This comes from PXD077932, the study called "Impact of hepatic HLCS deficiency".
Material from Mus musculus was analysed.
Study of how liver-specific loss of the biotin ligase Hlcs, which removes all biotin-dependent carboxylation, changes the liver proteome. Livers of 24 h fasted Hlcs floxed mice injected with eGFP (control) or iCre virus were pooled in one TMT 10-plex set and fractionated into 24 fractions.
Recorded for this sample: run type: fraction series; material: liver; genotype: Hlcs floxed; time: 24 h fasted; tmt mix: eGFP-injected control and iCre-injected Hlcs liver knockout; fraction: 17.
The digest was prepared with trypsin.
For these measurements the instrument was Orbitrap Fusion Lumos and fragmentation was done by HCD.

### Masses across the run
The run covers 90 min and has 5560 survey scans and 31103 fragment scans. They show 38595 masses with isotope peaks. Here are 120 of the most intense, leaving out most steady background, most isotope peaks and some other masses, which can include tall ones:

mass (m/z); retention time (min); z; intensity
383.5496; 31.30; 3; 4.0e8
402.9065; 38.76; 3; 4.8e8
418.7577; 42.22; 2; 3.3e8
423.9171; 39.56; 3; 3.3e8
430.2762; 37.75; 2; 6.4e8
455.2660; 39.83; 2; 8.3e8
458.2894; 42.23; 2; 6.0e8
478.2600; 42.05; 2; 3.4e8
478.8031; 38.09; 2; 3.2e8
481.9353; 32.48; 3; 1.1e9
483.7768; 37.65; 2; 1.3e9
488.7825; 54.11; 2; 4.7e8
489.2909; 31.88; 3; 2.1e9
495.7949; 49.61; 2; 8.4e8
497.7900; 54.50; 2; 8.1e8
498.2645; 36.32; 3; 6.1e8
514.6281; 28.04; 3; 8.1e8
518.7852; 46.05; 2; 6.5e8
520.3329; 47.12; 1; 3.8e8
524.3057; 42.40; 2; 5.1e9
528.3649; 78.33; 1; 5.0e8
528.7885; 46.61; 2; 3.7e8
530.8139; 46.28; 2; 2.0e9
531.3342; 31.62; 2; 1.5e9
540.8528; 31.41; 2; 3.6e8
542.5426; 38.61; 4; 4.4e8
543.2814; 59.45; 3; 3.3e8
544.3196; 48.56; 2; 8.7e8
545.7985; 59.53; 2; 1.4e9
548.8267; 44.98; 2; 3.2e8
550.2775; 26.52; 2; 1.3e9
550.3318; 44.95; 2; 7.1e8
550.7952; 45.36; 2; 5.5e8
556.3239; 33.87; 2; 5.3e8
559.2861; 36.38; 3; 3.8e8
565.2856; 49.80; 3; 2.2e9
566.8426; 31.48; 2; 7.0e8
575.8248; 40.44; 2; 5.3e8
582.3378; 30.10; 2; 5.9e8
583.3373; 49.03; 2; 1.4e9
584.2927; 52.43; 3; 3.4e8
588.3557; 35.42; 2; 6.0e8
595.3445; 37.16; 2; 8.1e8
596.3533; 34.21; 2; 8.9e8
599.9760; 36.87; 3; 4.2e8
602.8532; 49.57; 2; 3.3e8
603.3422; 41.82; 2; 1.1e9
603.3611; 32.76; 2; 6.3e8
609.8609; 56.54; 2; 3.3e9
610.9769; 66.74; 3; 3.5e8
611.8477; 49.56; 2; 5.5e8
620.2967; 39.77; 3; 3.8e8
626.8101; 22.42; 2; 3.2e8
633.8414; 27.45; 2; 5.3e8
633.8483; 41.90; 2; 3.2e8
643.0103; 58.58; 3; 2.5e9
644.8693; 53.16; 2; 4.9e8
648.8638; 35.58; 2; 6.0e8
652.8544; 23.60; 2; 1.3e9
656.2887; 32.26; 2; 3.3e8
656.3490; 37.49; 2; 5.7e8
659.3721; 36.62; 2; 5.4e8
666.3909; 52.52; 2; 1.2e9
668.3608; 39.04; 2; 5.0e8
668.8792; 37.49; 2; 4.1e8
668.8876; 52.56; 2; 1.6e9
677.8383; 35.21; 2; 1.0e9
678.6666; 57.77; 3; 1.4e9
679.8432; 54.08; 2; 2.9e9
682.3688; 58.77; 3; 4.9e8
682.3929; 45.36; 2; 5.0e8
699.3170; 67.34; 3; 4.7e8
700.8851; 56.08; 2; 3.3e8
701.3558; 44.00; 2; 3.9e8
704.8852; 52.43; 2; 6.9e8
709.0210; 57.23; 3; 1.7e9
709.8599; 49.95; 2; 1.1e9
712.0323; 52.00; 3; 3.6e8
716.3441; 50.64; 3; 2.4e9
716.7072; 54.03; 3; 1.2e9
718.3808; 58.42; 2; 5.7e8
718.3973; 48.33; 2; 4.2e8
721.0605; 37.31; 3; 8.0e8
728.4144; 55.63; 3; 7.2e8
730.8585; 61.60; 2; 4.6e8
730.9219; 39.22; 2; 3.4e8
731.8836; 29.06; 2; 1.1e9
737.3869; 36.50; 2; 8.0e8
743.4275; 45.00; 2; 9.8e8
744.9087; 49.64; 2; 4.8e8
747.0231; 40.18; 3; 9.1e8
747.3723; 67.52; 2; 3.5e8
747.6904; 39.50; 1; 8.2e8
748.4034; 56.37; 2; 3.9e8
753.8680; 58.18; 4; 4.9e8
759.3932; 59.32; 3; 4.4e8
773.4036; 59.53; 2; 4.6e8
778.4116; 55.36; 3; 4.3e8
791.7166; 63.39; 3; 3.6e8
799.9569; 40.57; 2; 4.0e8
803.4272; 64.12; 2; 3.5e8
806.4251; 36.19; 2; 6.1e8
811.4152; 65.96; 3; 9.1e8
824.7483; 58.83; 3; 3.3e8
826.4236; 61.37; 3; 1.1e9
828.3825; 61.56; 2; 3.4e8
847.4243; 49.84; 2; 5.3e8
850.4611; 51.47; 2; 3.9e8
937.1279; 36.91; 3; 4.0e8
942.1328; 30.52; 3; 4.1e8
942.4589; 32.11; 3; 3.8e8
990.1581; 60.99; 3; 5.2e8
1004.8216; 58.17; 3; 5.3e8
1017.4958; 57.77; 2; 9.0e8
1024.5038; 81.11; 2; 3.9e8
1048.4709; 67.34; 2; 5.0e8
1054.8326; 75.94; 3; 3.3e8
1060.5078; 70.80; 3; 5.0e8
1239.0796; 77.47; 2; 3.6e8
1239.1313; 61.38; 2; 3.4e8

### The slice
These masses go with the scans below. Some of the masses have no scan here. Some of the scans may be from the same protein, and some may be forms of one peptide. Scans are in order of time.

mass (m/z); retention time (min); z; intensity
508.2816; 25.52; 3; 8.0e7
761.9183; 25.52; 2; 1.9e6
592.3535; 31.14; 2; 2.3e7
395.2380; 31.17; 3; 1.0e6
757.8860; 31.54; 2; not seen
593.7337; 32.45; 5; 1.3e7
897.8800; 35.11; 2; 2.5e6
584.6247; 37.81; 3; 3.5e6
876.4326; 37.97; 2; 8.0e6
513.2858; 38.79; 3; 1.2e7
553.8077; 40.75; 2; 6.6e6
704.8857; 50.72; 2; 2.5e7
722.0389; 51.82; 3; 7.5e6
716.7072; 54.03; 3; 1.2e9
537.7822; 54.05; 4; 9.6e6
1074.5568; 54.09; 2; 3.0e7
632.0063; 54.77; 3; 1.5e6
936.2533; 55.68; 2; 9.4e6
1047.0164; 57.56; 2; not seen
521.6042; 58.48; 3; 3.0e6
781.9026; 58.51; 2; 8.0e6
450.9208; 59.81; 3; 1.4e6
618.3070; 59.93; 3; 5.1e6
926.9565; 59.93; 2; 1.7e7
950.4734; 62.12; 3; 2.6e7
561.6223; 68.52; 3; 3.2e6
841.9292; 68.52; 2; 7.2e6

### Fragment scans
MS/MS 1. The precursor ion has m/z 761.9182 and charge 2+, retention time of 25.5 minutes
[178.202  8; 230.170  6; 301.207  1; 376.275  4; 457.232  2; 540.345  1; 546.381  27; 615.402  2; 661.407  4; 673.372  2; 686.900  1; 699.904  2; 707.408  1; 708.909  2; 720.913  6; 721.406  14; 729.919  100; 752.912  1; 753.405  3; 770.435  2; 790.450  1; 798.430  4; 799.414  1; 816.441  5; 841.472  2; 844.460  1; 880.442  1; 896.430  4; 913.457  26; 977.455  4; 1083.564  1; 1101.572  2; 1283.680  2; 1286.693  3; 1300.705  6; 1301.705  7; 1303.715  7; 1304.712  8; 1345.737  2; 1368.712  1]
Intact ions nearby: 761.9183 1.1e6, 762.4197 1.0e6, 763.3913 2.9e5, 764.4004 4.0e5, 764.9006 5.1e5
Plausible peptides:
  (tmt)-AM(ox)REEN(deam)GLK(tmt) (confidence 0.99)
Source protein: Glutamine synthetase (Glul, P15105)
Ion assignments: 230.170 whole tag; 301.207 b1; 376.275 y1; 540.345 b3-CH4SO; 546.381 y3; 661.407 y4; 729.919 precursor-CH4SO 2+; 752.912 precursor-H2O 2+; 753.405 precursor-NH3 2+; 790.450 y5; 798.430 b5-CH4SO; 913.457 b6-CH4SO; 977.455 b6; 1083.564 b8-CH4SO

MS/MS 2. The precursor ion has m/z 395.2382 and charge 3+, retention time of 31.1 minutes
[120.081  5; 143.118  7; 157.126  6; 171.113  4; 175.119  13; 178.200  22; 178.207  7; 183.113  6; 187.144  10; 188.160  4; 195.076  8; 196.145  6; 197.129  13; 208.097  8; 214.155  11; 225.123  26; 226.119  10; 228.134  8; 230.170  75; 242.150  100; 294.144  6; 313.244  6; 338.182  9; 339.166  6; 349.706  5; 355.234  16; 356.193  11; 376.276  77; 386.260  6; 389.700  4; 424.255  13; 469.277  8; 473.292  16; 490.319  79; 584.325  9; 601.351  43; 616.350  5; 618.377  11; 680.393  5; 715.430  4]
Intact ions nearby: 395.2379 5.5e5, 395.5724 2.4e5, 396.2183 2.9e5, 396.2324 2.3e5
Plausible peptides:
  IQINPQNK(tmt) (confidence 0.99)
Source protein: Dolichyl-diphosphooligosaccharide--protein glycosyltransferase subunit DAD1 (Dad1, P61804)
Ion assignments: 214.155 a2; 225.123 b2-NH3; 226.119 internal-PQ; 228.134 internal-IN; 230.170 whole tag; 242.150 b2; 349.706 y4-NH3 2+; 355.234 b3; 356.193 internal-QIN; 376.276 y1; 469.277 b4; 473.292 y2-NH3; 490.319 y2; 601.351 y3-NH3; 618.377 y3; 715.430 y4

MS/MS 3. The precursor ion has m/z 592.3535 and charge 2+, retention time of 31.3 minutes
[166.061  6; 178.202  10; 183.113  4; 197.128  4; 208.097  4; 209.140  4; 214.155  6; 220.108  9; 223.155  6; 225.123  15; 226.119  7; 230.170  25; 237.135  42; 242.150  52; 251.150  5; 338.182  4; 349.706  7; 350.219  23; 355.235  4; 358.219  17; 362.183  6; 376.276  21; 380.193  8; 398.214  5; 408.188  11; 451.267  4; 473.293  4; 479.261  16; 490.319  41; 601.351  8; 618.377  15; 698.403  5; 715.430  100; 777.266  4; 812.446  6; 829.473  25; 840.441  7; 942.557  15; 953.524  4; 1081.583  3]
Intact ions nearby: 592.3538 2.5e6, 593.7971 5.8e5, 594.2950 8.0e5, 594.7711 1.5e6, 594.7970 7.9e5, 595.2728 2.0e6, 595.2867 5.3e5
The same neutral mass as scan 2, at another charge and at about the same time. Recurring here: scan 2's b2, b3, y1, y2, y3 and y4.
Plausible peptides:
  IQINPQNK(tmt) (confidence 0.99)
Source protein: Dolichyl-diphosphooligosaccharide--protein glycosyltransferase subunit DAD1 (Dad1, P61804)
Ion assignments: 214.155 a2; 225.123 b2-NH3; 226.119 internal-PQ; 230.170 whole tag; 242.150 b2; 349.706 y4-NH3 2+; 355.235 b3; 358.219 y4 2+; 376.276 y1; 451.267 b4-H2O; 473.293 y2-NH3; 490.319 y2; 601.351 y3-NH3; 618.377 y3; 698.403 y4-NH3; 715.430 y4; 812.446 y5-NH3; 829.473 y5; 942.557 y6

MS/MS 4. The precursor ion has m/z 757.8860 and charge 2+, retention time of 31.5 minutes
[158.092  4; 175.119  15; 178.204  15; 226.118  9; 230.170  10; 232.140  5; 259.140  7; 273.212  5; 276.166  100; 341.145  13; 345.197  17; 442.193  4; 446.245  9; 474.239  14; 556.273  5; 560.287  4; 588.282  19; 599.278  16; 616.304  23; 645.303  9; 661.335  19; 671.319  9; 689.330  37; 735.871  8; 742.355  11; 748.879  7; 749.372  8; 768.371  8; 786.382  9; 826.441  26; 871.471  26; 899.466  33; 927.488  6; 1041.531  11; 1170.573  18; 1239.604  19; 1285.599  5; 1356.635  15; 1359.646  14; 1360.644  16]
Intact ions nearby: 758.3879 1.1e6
Plausible peptides:
  (tmt)-DENTPIPQDTR (confidence 0.99)
Source protein: DIS3-like exonuclease 2 (Dis3l2, Q8CI75)
Ion assignments: 158.092 y1-NH3; 175.119 y1; 226.118 internal-PQ; 230.170 whole tag; 259.140 y2-NH3; 276.166 y2; 341.145 internal-PQD; 345.197 b1; 442.193 internal-ENTP; 446.245 a2; 474.239 b2; 560.287 a3; 588.282 b3; 599.278 y5-NH3; 616.304 y5; 661.335 a4; 671.319 b4-H2O; 689.330 b4; 748.879 precursor-H2O 2+; 749.372 precursor-NH3 2+; 768.371 b5-H2O; 786.382 b5; 826.441 y7; 871.471 a6; 899.466 b6; 927.488 y8; 1041.531 y9; 1170.573 y10; 1239.604 b9

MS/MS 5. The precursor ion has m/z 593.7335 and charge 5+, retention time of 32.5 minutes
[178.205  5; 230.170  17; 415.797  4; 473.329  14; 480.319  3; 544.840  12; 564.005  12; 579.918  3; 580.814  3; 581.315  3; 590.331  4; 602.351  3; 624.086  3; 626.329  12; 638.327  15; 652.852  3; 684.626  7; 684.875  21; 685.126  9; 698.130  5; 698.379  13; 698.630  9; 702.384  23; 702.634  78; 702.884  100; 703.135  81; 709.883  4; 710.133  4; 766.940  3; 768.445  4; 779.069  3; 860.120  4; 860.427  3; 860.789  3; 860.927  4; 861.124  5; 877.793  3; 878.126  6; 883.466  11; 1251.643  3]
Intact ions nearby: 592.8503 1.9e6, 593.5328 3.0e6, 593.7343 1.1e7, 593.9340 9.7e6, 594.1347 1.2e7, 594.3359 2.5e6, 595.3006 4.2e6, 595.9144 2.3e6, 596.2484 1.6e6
Plausible peptides:
  (tmt)-GEK(tmt)EEEDK(tmt)EDEEK(tmt)PK(tmt) (confidence 0.99)
Source protein: Heat shock protein HSP 90-beta (Hsp90ab1, P11499)
Ion assignments: 230.170 whole tag; 415.797 y3 2+; 473.329 y2; 480.319 y4 2+; 544.840 y5 2+; 564.005 y8 3+; 580.814 b6 2+; 581.315 b6 2+ iso1; 590.331 precursor-NH3 5+; 602.351 y6 2+; 626.329 b10 3+; 638.327 b7 2+

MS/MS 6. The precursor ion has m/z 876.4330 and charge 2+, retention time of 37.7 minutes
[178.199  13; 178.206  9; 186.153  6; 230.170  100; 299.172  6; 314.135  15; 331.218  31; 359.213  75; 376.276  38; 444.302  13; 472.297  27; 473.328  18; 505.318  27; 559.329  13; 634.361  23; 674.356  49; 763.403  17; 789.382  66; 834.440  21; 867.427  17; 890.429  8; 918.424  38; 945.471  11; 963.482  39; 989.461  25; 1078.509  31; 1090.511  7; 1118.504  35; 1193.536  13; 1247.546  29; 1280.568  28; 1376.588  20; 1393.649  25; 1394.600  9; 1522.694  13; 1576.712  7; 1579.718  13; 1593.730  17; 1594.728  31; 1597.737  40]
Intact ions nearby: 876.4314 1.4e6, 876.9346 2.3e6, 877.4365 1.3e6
Plausible peptides:
  (tmt)-EISDDEAEEEK(tmt) (confidence 0.99)
Source protein: Heat shock protein HSP 90-beta (Hsp90ab1, P11499)
Ion assignments: 230.170 whole tag; 331.218 a1; 359.213 b1; 376.276 y1; 444.302 a2; 472.297 b2; 505.318 y2; 559.329 b3; 634.361 y3; 674.356 b4; 763.403 y4; 789.382 b5; 834.440 y5; 867.427 precursor-H2O 2+; 890.429 a6; 918.424 b6; 945.471 y6-H2O; 963.482 y6; 989.461 b7; 1078.509 y7; 1090.511 a8; 1118.504 b8; 1193.536 y8; 1247.546 b9; 1280.568 y9; 1376.588 b10; 1393.649 y10

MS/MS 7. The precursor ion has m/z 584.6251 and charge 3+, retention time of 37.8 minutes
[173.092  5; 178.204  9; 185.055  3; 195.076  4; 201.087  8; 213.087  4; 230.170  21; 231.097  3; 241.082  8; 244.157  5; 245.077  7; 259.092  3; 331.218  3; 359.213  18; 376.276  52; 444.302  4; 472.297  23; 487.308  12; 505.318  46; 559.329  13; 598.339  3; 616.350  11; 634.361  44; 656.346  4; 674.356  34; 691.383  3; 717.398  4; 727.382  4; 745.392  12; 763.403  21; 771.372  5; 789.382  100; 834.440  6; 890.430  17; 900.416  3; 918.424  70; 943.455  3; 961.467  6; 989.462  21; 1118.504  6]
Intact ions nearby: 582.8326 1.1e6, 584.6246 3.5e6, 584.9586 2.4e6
Same neutral mass as scan 6, in a different charge state and at about the same time. Recurring here: that scan's b6, b7, b8, y1, y2, y3, y4 and y5.
Plausible peptides:
  (tmt)-EISDDEAEEEK(tmt) (confidence 0.99)
Source protein: Heat shock protein HSP 90-beta (Hsp90ab1, P11499)
Ion assignments: 173.092 internal-EA-CO; 201.087 internal-EA; 230.170 whole tag; 231.097 internal-EE-CO; 241.082 internal-EE-H2O; 244.157 y2-H2O 2+; 245.077 internal-DE; 259.092 internal-EE; 331.218 a1; 359.213 b1; 376.276 y1; 444.302 a2; 472.297 b2; 487.308 y2-H2O; 505.318 y2; 559.329 b3; 616.350 y3-H2O; 634.361 y3; 656.346 b4-H2O; 674.356 b4; 745.392 y4-H2O; 763.403 y4; 771.372 b5-H2O; 789.382 b5; 834.440 y5; 890.430 a6; 900.416 b6-H2O; 918.424 b6; 961.467 a7; 989.462 b7; 1118.504 b8

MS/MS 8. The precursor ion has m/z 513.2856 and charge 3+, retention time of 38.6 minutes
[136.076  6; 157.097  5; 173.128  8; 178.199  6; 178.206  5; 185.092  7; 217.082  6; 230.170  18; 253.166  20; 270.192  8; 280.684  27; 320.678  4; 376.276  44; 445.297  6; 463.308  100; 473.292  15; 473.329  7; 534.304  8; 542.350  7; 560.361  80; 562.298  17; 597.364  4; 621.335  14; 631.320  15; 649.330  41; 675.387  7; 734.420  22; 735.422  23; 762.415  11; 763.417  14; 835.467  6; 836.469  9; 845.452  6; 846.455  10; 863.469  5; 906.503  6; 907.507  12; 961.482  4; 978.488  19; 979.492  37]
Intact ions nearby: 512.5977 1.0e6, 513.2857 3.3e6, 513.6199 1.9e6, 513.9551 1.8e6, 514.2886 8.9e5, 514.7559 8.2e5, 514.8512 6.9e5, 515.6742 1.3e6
Plausible peptides:
  IRYESLTDPSK(tmt) (confidence 0.99)
Source protein: Heat shock protein HSP 90-beta (Hsp90ab1, P11499) (or a close relative)
Ion assignments: 136.076 Y immonium; 157.097 internal-PS-CO; 185.092 internal-PS; 217.082 internal-ES; 230.170 whole tag; 253.166 b2-NH3; 270.192 b2; 280.684 y3 2+; 376.276 y1; 445.297 y2-H2O; 463.308 y2; 534.304 a4; 542.350 y3-H2O; 560.361 y3; 562.298 b4; 621.335 a5; 631.320 b5-H2O; 649.330 b5; 675.387 y4; 734.420 a6; 762.415 b6; 835.467 a7; 845.452 b7-H2O; 863.469 b7; 978.488 b8

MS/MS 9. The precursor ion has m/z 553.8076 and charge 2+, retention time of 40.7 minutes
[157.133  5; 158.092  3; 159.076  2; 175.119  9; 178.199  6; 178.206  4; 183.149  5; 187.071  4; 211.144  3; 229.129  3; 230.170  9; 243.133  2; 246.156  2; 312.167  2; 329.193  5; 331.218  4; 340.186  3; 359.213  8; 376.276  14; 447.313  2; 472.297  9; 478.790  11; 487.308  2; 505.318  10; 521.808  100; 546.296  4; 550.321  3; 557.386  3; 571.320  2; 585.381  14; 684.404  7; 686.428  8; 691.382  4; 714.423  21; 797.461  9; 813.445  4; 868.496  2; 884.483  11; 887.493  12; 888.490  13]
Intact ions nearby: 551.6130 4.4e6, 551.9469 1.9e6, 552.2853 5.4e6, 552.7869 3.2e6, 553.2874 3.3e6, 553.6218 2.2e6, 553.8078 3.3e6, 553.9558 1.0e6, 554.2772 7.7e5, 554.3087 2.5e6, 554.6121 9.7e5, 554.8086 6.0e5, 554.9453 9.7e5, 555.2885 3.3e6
Plausible peptides:
  (tmt)-ELLEM(ox)AR (confidence 0.99)
Source protein: Interferon regulatory factor 3 (Irf3, P70671)
Ion assignments: 158.092 y1-NH3; 175.119 y1; 229.129 y2-NH3; 230.170 whole tag; 246.156 y2; 329.193 y3-CH4SO; 331.218 a1; 359.213 b1; 472.297 b2; 521.808 precursor-CH4SO 2+; 557.386 a3; 571.320 y5-CH4SO; 585.381 b3; 684.404 y6-CH4SO; 686.428 a4; 714.423 b4; 797.461 b5-CH4SO; 868.496 b6-CH4SO

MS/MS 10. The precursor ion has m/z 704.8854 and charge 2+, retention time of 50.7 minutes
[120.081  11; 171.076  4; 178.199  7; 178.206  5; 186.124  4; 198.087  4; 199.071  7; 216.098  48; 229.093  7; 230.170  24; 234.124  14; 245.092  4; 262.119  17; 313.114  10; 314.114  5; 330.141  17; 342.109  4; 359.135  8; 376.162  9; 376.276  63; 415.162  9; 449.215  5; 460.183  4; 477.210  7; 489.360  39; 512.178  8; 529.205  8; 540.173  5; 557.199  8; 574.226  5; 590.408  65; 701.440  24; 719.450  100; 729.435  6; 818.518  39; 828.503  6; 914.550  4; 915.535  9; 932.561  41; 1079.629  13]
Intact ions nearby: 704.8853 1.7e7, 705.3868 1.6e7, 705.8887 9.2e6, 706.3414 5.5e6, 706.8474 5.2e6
Plausible peptides:
  TNNFNVETLK(tmt) (confidence 0.99)
Source protein: Glycogen [starch] synthase, liver (Gys2, Q8VCB3) (or a close relative)
Ion assignments: 120.081 F immonium; 198.087 b2-H2O; 199.071 b2-NH3; 216.098 b2; 229.093 internal-NN; 230.170 whole tag; 234.124 internal-NF-CO; 262.119 internal-NF; 313.114 b3-NH3; 330.141 b3; 376.162 internal-NNF; 376.276 y1; 449.215 a4; 460.183 b4-NH3; 477.210 b4; 489.360 y2; 574.226 b5-NH3; 590.408 y3; 701.440 y4-H2O; 719.450 y4; 818.518 y5; 914.550 y6-H2O; 915.535 y6-NH3; 932.561 y6; 1079.629 y7

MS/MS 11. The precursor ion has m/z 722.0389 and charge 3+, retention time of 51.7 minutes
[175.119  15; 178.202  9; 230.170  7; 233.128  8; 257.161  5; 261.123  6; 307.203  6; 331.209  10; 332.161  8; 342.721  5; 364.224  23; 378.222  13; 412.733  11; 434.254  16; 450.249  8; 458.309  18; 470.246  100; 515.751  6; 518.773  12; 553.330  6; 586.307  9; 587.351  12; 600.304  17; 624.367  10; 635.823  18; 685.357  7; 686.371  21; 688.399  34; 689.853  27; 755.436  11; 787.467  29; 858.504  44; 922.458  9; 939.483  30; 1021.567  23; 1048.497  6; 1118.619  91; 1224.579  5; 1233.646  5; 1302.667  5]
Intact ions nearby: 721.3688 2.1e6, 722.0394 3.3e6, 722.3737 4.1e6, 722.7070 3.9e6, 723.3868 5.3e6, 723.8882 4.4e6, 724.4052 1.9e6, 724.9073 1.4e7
Plausible peptides:
  (tmt)-RPSANC(cam)DP(ox)YAVTEAIVR (confidence 0.45)
Source protein: Glutamine synthetase (Glul, P15105), if the peptide is right
Ion assignments: 175.119 y1; 230.170 whole tag; 257.161 y2-NH3; 378.222 b5 2+; 458.309 y4; 515.751 b7 2+; 553.330 b3-NH3; 587.351 y5; 624.367 b4-NH3; 688.399 y6; 755.436 b5; 787.467 y7; 858.504 y8; 1021.567 y9

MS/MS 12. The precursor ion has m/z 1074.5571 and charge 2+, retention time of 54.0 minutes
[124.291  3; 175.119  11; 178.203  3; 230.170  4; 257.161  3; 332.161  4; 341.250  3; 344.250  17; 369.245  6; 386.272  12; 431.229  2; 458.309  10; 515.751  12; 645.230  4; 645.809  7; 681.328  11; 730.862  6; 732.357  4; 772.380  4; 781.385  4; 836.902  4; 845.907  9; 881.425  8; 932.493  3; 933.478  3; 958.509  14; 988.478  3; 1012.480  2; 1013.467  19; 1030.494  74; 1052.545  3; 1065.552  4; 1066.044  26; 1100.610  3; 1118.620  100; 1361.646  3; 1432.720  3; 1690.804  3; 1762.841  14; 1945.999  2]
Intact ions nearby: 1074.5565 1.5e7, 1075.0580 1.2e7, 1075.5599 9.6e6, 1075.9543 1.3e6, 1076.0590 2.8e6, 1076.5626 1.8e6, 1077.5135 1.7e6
Plausible peptides:
  (tmt)-RPSANC(cam)DPYAVTEAIVR (confidence 0.99)
Source protein: Glutamine synthetase (Glul, P15105)
Ion assignments: 175.119 y1; 230.170 whole tag; 257.161 y2-NH3; 332.161 internal-PYA; 386.272 b1; 431.229 internal-PYAV; 458.309 y4; 645.230 internal-PSANC(cam)D; 645.809 b9 2+; 681.328 b10 2+; 730.862 b11 2+; 772.380 b12-H2O 2+; 781.385 b12 2+; 836.902 b13-H2O 2+; 845.907 b13 2+; 881.425 b14 2+; 1012.480 b7-H2O; 1013.467 b7-NH3; 1030.494 b7; 1065.552 precursor-H2O 2+; 1066.044 precursor-NH3 2+; 1100.610 y10-H2O; 1118.620 y10; 1361.646 b10; 1690.804 b13; 1762.841 y16

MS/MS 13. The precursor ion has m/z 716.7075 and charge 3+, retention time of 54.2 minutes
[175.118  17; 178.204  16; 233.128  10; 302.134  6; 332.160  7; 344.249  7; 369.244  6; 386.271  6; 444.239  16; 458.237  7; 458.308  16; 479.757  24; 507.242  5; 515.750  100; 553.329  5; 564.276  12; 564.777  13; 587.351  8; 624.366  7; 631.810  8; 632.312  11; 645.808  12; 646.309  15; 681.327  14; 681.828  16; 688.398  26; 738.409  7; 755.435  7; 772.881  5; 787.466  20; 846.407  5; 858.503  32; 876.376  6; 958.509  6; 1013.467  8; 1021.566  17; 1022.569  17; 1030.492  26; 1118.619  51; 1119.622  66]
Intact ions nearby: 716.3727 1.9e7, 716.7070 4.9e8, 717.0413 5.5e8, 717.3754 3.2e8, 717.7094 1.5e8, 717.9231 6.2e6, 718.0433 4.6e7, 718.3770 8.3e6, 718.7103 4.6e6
Same neutral mass as scan 12, at another charge and at about the same time. Recurring here: that scan's b1, b7, b9 2+, b10 2+, y1, y4 and y10.
Plausible peptides:
  (tmt)-RPSANC(cam)DPYAVTEAIVR (confidence 0.99)
Source protein: Glutamine synthetase (Glul, P15105)
Ion assignments: 175.118 y1; 302.134 internal-TEA; 332.160 internal-PYA; 386.271 b1; 458.237 b6 2+; 458.308 y4; 515.750 b7 2+; 553.329 b3-NH3; 564.276 b8 2+; 564.777 b8 2+ iso1; 587.351 y5; 624.366 b4-NH3; 645.808 b9 2+; 646.309 b9 2+ iso1; 681.327 b10 2+; 681.828 b10 2+ iso1; 688.398 y6; 738.409 b5-NH3; 755.435 b5; 787.466 y7; 858.503 y8; 1013.467 b7-NH3; 1021.566 y9; 1022.569 y9 iso1; 1030.492 b7; 1118.619 y10; 1119.622 y10 iso1

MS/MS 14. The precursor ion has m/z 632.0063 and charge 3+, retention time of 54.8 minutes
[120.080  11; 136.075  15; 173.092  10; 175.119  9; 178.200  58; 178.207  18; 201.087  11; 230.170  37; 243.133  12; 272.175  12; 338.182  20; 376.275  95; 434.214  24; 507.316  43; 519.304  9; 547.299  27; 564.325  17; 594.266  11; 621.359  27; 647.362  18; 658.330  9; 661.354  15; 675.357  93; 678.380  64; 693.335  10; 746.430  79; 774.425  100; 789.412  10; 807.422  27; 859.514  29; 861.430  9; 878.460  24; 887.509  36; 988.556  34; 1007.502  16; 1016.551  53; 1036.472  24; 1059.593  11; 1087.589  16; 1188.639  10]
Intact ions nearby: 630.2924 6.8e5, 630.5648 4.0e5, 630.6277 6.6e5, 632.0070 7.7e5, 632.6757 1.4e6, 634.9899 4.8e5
Plausible peptides:
  RYNLQVLEAEGNMK(tmt) (confidence 0.99)
Source protein: FAD synthase (Flad1, Q8R123)
Ion assignments: 136.075 Y immonium; 173.092 internal-EA-CO; 201.087 internal-EA; 230.170 whole tag; 243.133 internal-LE; 338.182 b5 2+; 376.275 y1; 434.214 b3; 507.316 y2; 519.304 a4; 547.299 b4; 621.359 y3; 647.362 a5; 658.330 b5-NH3; 661.354 y4-NH3; 675.357 b5; 678.380 y4; 746.430 a6; 774.425 b6; 789.412 y5-H2O; 807.422 y5; 859.514 a7; 861.430 y6-NH3; 878.460 y6; 887.509 b7; 988.556 a8; 1007.502 y7; 1016.551 b8; 1059.593 a9; 1087.589 b9

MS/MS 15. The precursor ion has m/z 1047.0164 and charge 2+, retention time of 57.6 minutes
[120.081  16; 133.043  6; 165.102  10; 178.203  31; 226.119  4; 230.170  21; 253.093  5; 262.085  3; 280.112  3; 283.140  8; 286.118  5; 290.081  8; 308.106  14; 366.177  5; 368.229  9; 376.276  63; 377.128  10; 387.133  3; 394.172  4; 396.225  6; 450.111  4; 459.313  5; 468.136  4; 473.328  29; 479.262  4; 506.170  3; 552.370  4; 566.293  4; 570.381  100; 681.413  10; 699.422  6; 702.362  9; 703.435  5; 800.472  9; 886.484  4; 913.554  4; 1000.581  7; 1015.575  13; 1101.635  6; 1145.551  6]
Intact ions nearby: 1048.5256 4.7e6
Plausible peptides:
  FC(cam)C(cam)EPAGGLTSLTEPPK(tmt) (confidence 0.99)
Source protein: NADH dehydrogenase [ubiquinone] flavoprotein 2, mitochondrial (Ndufv2, Q9D6J6)
Ion assignments: 120.081 F immonium; 133.043 C(cam) immonium; 226.119 internal-PAG; 230.170 whole tag; 262.085 internal-C(cam)E-CO; 280.112 a2; 283.140 internal-PAGG; 290.081 internal-C(cam)E; 308.106 b2; 376.276 y1; 387.133 internal-C(cam)EP; 396.225 internal-PAGGL; 450.111 internal-C(cam)C(cam)E; 468.136 b3; 473.328 y2; 552.370 y3-H2O; 570.381 y3; 681.413 y4-H2O; 699.422 y4; 800.472 y5; 913.554 y6; 1000.581 y7; 1101.635 y8

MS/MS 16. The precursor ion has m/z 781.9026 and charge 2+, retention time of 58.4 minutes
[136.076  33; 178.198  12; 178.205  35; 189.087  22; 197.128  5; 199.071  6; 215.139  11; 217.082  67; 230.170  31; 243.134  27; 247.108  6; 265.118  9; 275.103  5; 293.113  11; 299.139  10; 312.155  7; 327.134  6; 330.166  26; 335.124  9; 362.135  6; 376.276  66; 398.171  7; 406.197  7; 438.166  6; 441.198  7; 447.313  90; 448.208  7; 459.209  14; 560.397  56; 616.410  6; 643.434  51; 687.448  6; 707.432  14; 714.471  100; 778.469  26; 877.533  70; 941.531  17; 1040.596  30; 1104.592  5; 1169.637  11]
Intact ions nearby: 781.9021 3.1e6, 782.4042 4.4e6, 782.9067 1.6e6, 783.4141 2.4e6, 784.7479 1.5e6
Plausible peptides:
  SEIEYYAM(ox)LAK(tmt) (confidence 0.99)
Source protein: Large ribosomal subunit protein eL30 (Rpl30, P62889)
Ion assignments: 136.076 Y immonium; 189.087 a2; 199.071 b2-H2O; 215.139 internal-EI-CO; 217.082 b2; 230.170 whole tag; 243.134 internal-EI; 265.118 internal-EY-CO; 275.103 internal-EY-H2O; 293.113 internal-EY; 299.139 internal-YY-CO; 312.155 b3-H2O; 327.134 internal-YY; 330.166 b3; 376.276 y1; 398.171 internal-YYA; 406.197 internal-IEY; 441.198 b4-H2O; 447.313 y2; 459.209 b4; 560.397 y3; 643.434 y4-CH4SO; 707.432 y4; 714.471 y5-CH4SO; 778.469 y5; 877.533 y6-CH4SO; 941.531 y6; 1040.596 y7-CH4SO; 1104.592 y7; 1169.637 y8-CH4SO

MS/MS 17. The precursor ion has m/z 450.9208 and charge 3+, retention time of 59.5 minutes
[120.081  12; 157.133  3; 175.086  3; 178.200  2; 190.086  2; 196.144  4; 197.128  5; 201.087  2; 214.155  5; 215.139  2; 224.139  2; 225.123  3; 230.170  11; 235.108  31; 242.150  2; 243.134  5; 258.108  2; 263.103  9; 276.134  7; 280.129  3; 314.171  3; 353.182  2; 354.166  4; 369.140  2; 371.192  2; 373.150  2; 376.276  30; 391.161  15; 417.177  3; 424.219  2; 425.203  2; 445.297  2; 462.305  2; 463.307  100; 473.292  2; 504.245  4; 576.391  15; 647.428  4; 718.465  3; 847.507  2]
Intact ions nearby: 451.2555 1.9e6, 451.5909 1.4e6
Plausible peptides:
  DFQIEAAISK(tmt) (confidence 0.99)
Source protein: Very long-chain specific acyl-CoA dehydrogenase, mitochondrial (Acadvl, P50544)
Ion assignments: 120.081 F immonium; 201.087 internal-EA; 214.155 internal-QI-CO; 215.139 internal-IE-CO; 225.123 internal-IE-H2O; 230.170 whole tag; 235.108 a2; 242.150 internal-QI; 243.134 internal-IE; 263.103 b2; 276.134 internal-FQ; 314.171 internal-IEA; 353.182 internal-QIE-H2O; 371.192 internal-QIE; 373.150 b3-H2O; 376.276 y1; 391.161 b3; 445.297 y2-H2O; 463.307 y2; 504.245 b4; 576.391 y3; 647.428 y4; 718.465 y5; 847.507 y6

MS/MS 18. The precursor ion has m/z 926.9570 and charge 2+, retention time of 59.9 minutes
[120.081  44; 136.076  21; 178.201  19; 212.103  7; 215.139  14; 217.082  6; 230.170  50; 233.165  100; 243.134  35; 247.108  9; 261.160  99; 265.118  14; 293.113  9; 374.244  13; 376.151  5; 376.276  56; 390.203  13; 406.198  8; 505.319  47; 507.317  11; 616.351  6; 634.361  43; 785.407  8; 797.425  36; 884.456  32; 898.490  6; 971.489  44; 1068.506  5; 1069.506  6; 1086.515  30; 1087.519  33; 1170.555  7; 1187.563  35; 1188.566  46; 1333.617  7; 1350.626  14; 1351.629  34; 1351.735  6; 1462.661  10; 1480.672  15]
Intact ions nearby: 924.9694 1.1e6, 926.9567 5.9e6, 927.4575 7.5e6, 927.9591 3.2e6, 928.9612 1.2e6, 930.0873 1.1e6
Plausible peptides:
  LFLEYTDSSYEEK(tmt) (confidence 0.99)
Source protein: Glutathione S-transferase Mu 7 (Gstm7, Q80W21)
Ion assignments: 120.081 F immonium; 136.076 Y immonium; 215.139 internal-LE-CO; 217.082 internal-TD; 230.170 whole tag; 233.165 a2; 243.134 internal-LE; 247.108 internal-YT-H2O; 261.160 b2; 265.118 internal-YT; 293.113 internal-EY; 374.244 b3; 376.276 y1; 390.203 internal-FLE; 406.198 internal-LEY; 505.319 y2; 616.351 y3-H2O; 634.361 y3; 797.425 y4; 884.456 y5; 971.489 y6; 1068.506 y7-H2O; 1069.506 y7-H2O iso1; 1086.515 y7; 1087.519 y7 iso1; 1187.563 y8; 1188.566 y8 iso1; 1350.626 y9

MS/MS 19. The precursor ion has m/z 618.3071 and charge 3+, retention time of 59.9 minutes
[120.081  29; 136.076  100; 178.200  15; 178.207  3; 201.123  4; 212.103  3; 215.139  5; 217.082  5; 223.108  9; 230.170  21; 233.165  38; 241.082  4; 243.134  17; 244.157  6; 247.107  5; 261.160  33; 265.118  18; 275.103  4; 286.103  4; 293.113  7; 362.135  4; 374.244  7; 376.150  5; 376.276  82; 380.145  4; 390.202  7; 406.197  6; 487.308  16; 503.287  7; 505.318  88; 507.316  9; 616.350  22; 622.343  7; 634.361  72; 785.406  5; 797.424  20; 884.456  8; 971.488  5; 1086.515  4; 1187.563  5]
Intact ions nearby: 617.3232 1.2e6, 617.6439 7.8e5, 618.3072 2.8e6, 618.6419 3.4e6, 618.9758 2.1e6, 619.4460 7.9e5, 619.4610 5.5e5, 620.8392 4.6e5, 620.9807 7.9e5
The same neutral mass as scan 18, in a different charge state and at about the same time. Recurring here: scan 18's y1, y2, y3, y4, y5, y6, y7 and y8.
Plausible peptides:
  LFLEYTDSSYEEK(tmt) (confidence 0.99)
Source protein: Glutathione S-transferase Mu 7 (Gstm7, Q80W21)
Ion assignments: 120.081 F immonium; 136.076 Y immonium; 215.139 internal-LE-CO; 217.082 internal-TD; 230.170 whole tag; 233.165 a2; 243.134 internal-LE; 244.157 y2-H2O 2+; 247.107 internal-YT-H2O; 261.160 b2; 265.118 internal-YT; 275.103 internal-EY-H2O; 293.113 internal-EY; 362.135 internal-YTD-H2O; 374.244 b3; 376.276 y1; 380.145 internal-YTD; 390.202 internal-FLE; 406.197 internal-LEY; 487.308 y2-H2O; 503.287 b4; 505.318 y2; 616.350 y3-H2O; 634.361 y3; 797.424 y4; 884.456 y5; 971.488 y6; 1086.515 y7; 1187.563 y8

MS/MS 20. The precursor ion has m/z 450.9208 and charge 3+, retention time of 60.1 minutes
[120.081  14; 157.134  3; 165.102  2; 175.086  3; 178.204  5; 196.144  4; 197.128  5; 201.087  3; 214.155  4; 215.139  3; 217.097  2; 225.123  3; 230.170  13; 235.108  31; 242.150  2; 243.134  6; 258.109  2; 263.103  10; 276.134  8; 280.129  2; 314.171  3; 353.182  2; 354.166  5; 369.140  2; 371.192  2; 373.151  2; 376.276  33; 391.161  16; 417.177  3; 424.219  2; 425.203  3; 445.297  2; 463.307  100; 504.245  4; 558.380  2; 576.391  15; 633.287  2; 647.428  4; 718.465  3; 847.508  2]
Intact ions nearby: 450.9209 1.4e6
The same precursor as scan 17. Recurring here: scan 17's b3, b4, y1, y2, y3, y4, y5 and y6.
Plausible peptides:
  DFQIEAAISK(tmt) (confidence 0.99)
Source protein: Very long-chain specific acyl-CoA dehydrogenase, mitochondrial (Acadvl, P50544)
Ion assignments: 120.081 F immonium; 201.087 internal-EA; 214.155 internal-QI-CO; 215.139 internal-IE-CO; 225.123 internal-IE-H2O; 230.170 whole tag; 235.108 a2; 242.150 internal-QI; 243.134 internal-IE; 263.103 b2; 276.134 internal-FQ; 314.171 internal-IEA; 353.182 internal-QIE-H2O; 371.192 internal-QIE; 373.151 b3-H2O; 376.276 y1; 391.161 b3; 445.297 y2-H2O; 463.307 y2; 504.245 b4; 558.380 y3-H2O; 576.391 y3; 633.287 b5; 647.428 y4; 718.465 y5; 847.508 y6

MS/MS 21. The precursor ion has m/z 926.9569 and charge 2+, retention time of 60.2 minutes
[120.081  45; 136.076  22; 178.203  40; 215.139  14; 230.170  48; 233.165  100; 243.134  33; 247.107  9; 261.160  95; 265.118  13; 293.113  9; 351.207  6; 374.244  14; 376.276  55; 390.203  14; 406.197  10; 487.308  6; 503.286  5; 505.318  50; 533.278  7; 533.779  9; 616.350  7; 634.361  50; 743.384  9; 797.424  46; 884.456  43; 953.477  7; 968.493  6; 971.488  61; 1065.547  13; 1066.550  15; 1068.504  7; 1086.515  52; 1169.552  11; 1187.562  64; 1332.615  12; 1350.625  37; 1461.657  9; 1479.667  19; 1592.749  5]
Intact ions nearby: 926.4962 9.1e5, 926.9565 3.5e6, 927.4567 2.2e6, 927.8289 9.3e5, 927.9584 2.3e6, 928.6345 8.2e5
Same precursor as scan 18 and at about the same time. Recurring here: scan 18's y2, y3, y4, y5, y6, y7, y8 and y9.
Plausible peptides:
  LFLEYTDSSYEEK(tmt) (confidence 0.99)
Source protein: Glutathione S-transferase Mu 7 (Gstm7, Q80W21)
Ion assignments: 120.081 F immonium; 136.076 Y immonium; 215.139 internal-LE-CO; 230.170 whole tag; 233.165 a2; 243.134 internal-LE; 247.107 internal-YT-H2O; 261.160 b2; 265.118 internal-YT; 293.113 internal-EY; 374.244 b3; 376.276 y1; 390.203 internal-FLE; 406.197 internal-LEY; 487.308 y2-H2O; 503.286 b4; 505.318 y2; 616.350 y3-H2O; 634.361 y3; 797.424 y4; 884.456 y5; 953.477 y6-H2O; 971.488 y6; 1068.504 y7-H2O; 1086.515 y7; 1169.552 y8-H2O; 1187.562 y8; 1332.615 y9-H2O; 1350.625 y9; 1461.657 y10-H2O; 1479.667 y10; 1592.749 y11

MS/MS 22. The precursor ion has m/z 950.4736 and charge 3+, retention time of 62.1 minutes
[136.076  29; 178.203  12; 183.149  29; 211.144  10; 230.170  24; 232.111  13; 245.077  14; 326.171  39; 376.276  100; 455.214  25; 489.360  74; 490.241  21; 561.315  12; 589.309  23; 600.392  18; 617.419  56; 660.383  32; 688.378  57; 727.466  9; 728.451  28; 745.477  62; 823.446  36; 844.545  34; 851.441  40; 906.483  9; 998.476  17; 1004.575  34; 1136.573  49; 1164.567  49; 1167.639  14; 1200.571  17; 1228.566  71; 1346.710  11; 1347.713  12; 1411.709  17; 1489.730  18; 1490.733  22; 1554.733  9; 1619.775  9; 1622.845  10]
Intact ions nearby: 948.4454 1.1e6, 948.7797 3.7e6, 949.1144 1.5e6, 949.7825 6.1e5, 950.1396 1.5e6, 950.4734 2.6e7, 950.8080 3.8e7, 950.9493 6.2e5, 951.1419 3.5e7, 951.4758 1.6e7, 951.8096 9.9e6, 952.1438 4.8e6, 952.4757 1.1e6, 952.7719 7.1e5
Plausible peptides:
  RGFEVVYM(ox)TEPIDEYC(cam)VQQLK(tmt) (confidence 0.99)
Source protein: Heat shock protein HSP 90-beta (Hsp90ab1, P11499)
Ion assignments: 136.076 Y immonium; 183.149 internal-PI-CO; 211.144 internal-PI; 230.170 whole tag; 245.077 internal-DE; 326.171 internal-PID; 376.276 y1; 455.214 internal-EPID; 489.360 y2; 490.241 b4; 561.315 a5; 589.309 b5; 600.392 y3-NH3; 617.419 y3; 660.383 a6; 688.378 b6; 727.466 y4-H2O; 728.451 y4-NH3; 745.477 y4; 823.446 a7; 844.545 y5; 851.441 b7; 998.476 b8; 1004.575 y6; 1164.567 b10-CH4SO; 1167.639 y7; 1200.571 a10; 1228.566 b10; 1411.709 y9; 1489.730 b13-CH4SO; 1490.733 b13-CH4SO iso1

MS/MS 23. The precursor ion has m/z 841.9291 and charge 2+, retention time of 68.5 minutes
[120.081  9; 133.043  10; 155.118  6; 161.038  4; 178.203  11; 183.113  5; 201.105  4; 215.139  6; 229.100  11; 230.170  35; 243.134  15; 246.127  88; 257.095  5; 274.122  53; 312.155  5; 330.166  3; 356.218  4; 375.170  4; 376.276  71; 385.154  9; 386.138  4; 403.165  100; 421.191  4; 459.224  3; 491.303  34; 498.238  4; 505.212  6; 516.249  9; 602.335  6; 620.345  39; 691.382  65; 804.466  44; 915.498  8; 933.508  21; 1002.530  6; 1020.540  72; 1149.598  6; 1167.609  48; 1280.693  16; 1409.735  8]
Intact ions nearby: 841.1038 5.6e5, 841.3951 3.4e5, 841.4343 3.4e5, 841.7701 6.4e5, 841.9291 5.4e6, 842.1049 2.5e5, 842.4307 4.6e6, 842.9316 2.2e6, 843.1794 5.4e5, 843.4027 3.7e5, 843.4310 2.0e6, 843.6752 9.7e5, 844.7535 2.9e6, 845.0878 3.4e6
Plausible peptides:
  C(cam)LELFSELAEDK(tmt) (confidence 0.99)
Source protein: Heat shock protein HSP 90-beta (Hsp90ab1, P11499)
Ion assignments: 120.081 F immonium; 133.043 a1; 215.139 internal-LE-CO; 230.170 whole tag; 243.134 internal-LE; 246.127 a2; 274.122 b2; 312.155 internal-SEL-H2O; 330.166 internal-SEL; 356.218 internal-LEL; 375.170 a3; 376.276 y1; 385.154 b3-H2O; 403.165 b3; 491.303 y2; 498.238 b4-H2O; 516.249 b4; 602.335 y3-H2O; 620.345 y3; 691.382 y4; 804.466 y5; 915.498 y6-H2O; 933.508 y6; 1002.530 y7-H2O; 1020.540 y7; 1149.598 y8-H2O; 1167.609 y8; 1280.693 y9; 1409.735 y10

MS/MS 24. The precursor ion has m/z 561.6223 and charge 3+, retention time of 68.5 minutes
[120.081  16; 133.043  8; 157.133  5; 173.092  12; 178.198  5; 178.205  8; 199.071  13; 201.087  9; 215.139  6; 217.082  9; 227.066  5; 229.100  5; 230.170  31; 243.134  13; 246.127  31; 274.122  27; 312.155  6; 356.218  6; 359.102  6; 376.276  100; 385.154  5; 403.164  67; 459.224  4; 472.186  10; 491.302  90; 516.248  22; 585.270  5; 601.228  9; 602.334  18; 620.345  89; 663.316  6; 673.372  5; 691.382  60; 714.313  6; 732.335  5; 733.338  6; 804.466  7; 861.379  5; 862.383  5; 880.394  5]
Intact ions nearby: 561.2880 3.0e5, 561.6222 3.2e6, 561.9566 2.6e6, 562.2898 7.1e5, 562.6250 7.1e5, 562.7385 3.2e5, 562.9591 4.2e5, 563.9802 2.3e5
The same neutral mass as scan 23, at another charge and at about the same time. Recurring here: that scan's b2, b3, b4, y1, y2, y3, y4 and y5.
Plausible peptides:
  C(cam)LELFSELAEDK(tmt) (confidence 0.99)
Source protein: Heat shock protein HSP 90-beta (Hsp90ab1, P11499)
Ion assignments: 120.081 F immonium; 133.043 a1; 173.092 internal-AE-CO; 199.071 internal-SE-H2O; 201.087 internal-AE; 215.139 internal-LE-CO; 217.082 internal-SE; 230.170 whole tag; 243.134 internal-LE; 246.127 a2; 274.122 b2; 356.218 internal-LEL; 376.276 y1; 385.154 b3-H2O; 403.164 b3; 491.302 y2; 516.248 b4; 602.334 y3-H2O; 620.345 y3; 663.316 b5; 673.372 y4-H2O; 691.382 y4; 732.335 b6-H2O; 804.466 y5; 861.379 b7-H2O

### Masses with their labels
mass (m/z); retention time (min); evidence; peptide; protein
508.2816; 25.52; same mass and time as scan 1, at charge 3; (tmt)-AM(ox)REEN(deam)GLK(tmt); Glul
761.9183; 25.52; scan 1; (tmt)-AM(ox)REEN(deam)GLK(tmt); Glul
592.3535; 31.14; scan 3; IQINPQNK(tmt); Dad1
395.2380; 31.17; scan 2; IQINPQNK(tmt); Dad1
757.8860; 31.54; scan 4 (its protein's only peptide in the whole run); (tmt)-DENTPIPQDTR; Dis3l2 (rests on one peptide)
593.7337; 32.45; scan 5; (tmt)-GEK(tmt)EEEDK(tmt)EDEEK(tmt)PK(tmt); Hsp90ab1
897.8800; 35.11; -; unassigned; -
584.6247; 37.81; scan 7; (tmt)-EISDDEAEEEK(tmt); Hsp90ab1
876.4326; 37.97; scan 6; (tmt)-EISDDEAEEEK(tmt); Hsp90ab1
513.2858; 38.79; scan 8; IRYESLTDPSK(tmt); Hsp90ab1 (or a close relative)
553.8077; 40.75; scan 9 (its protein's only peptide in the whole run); (tmt)-ELLEM(ox)AR; Irf3 (rests on one peptide)
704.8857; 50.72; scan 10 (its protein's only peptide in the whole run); TNNFNVETLK(tmt); Gys2 (or a close relative) (rests on one peptide)
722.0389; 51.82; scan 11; (tmt)-RPSANC(cam)DP(ox)YAVTEAIVR (only a guess); Glul, if the peptide is right
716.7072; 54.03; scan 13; (tmt)-RPSANC(cam)DPYAVTEAIVR; Glul
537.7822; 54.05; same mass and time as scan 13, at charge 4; (tmt)-RPSANC(cam)DPYAVTEAIVR; Glul
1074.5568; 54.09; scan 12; (tmt)-RPSANC(cam)DPYAVTEAIVR; Glul
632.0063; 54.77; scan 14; RYNLQVLEAEGNMK(tmt); Flad1
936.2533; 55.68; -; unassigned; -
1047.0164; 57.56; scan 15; FC(cam)C(cam)EPAGGLTSLTEPPK(tmt); Ndufv2
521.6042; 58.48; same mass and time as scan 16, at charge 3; SEIEYYAM(ox)LAK(tmt); Rpl30
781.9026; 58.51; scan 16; SEIEYYAM(ox)LAK(tmt); Rpl30
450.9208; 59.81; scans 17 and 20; DFQIEAAISK(tmt); Acadvl
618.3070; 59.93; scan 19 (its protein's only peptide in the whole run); LFLEYTDSSYEEK(tmt); Gstm7 (rests on one peptide)
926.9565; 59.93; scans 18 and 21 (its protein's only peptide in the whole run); LFLEYTDSSYEEK(tmt); Gstm7 (rests on one peptide)
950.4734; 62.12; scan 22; RGFEVVYM(ox)TEPIDEYC(cam)VQQLK(tmt); Hsp90ab1
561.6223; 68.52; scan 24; C(cam)LELFSELAEDK(tmt); Hsp90ab1
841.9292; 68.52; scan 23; C(cam)LELFSELAEDK(tmt); Hsp90ab1

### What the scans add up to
- Scans 1, 12 and 13: 2 peptides of Glutamine synthetase (Glul, P15105). These scans cover residues 260-268 and 341-357 of its 373 residues. Scan 11 may belong here too.
- Scans 5, 6, 7, 8, 22, 23 and 24: 5 peptides of Heat shock protein HSP 90-beta (Hsp90ab1, P11499). These scans cover residues 54-64, 224-249, 412-423 and 506-526 of its 724 residues. 1 of the peptides could also come from a close relative.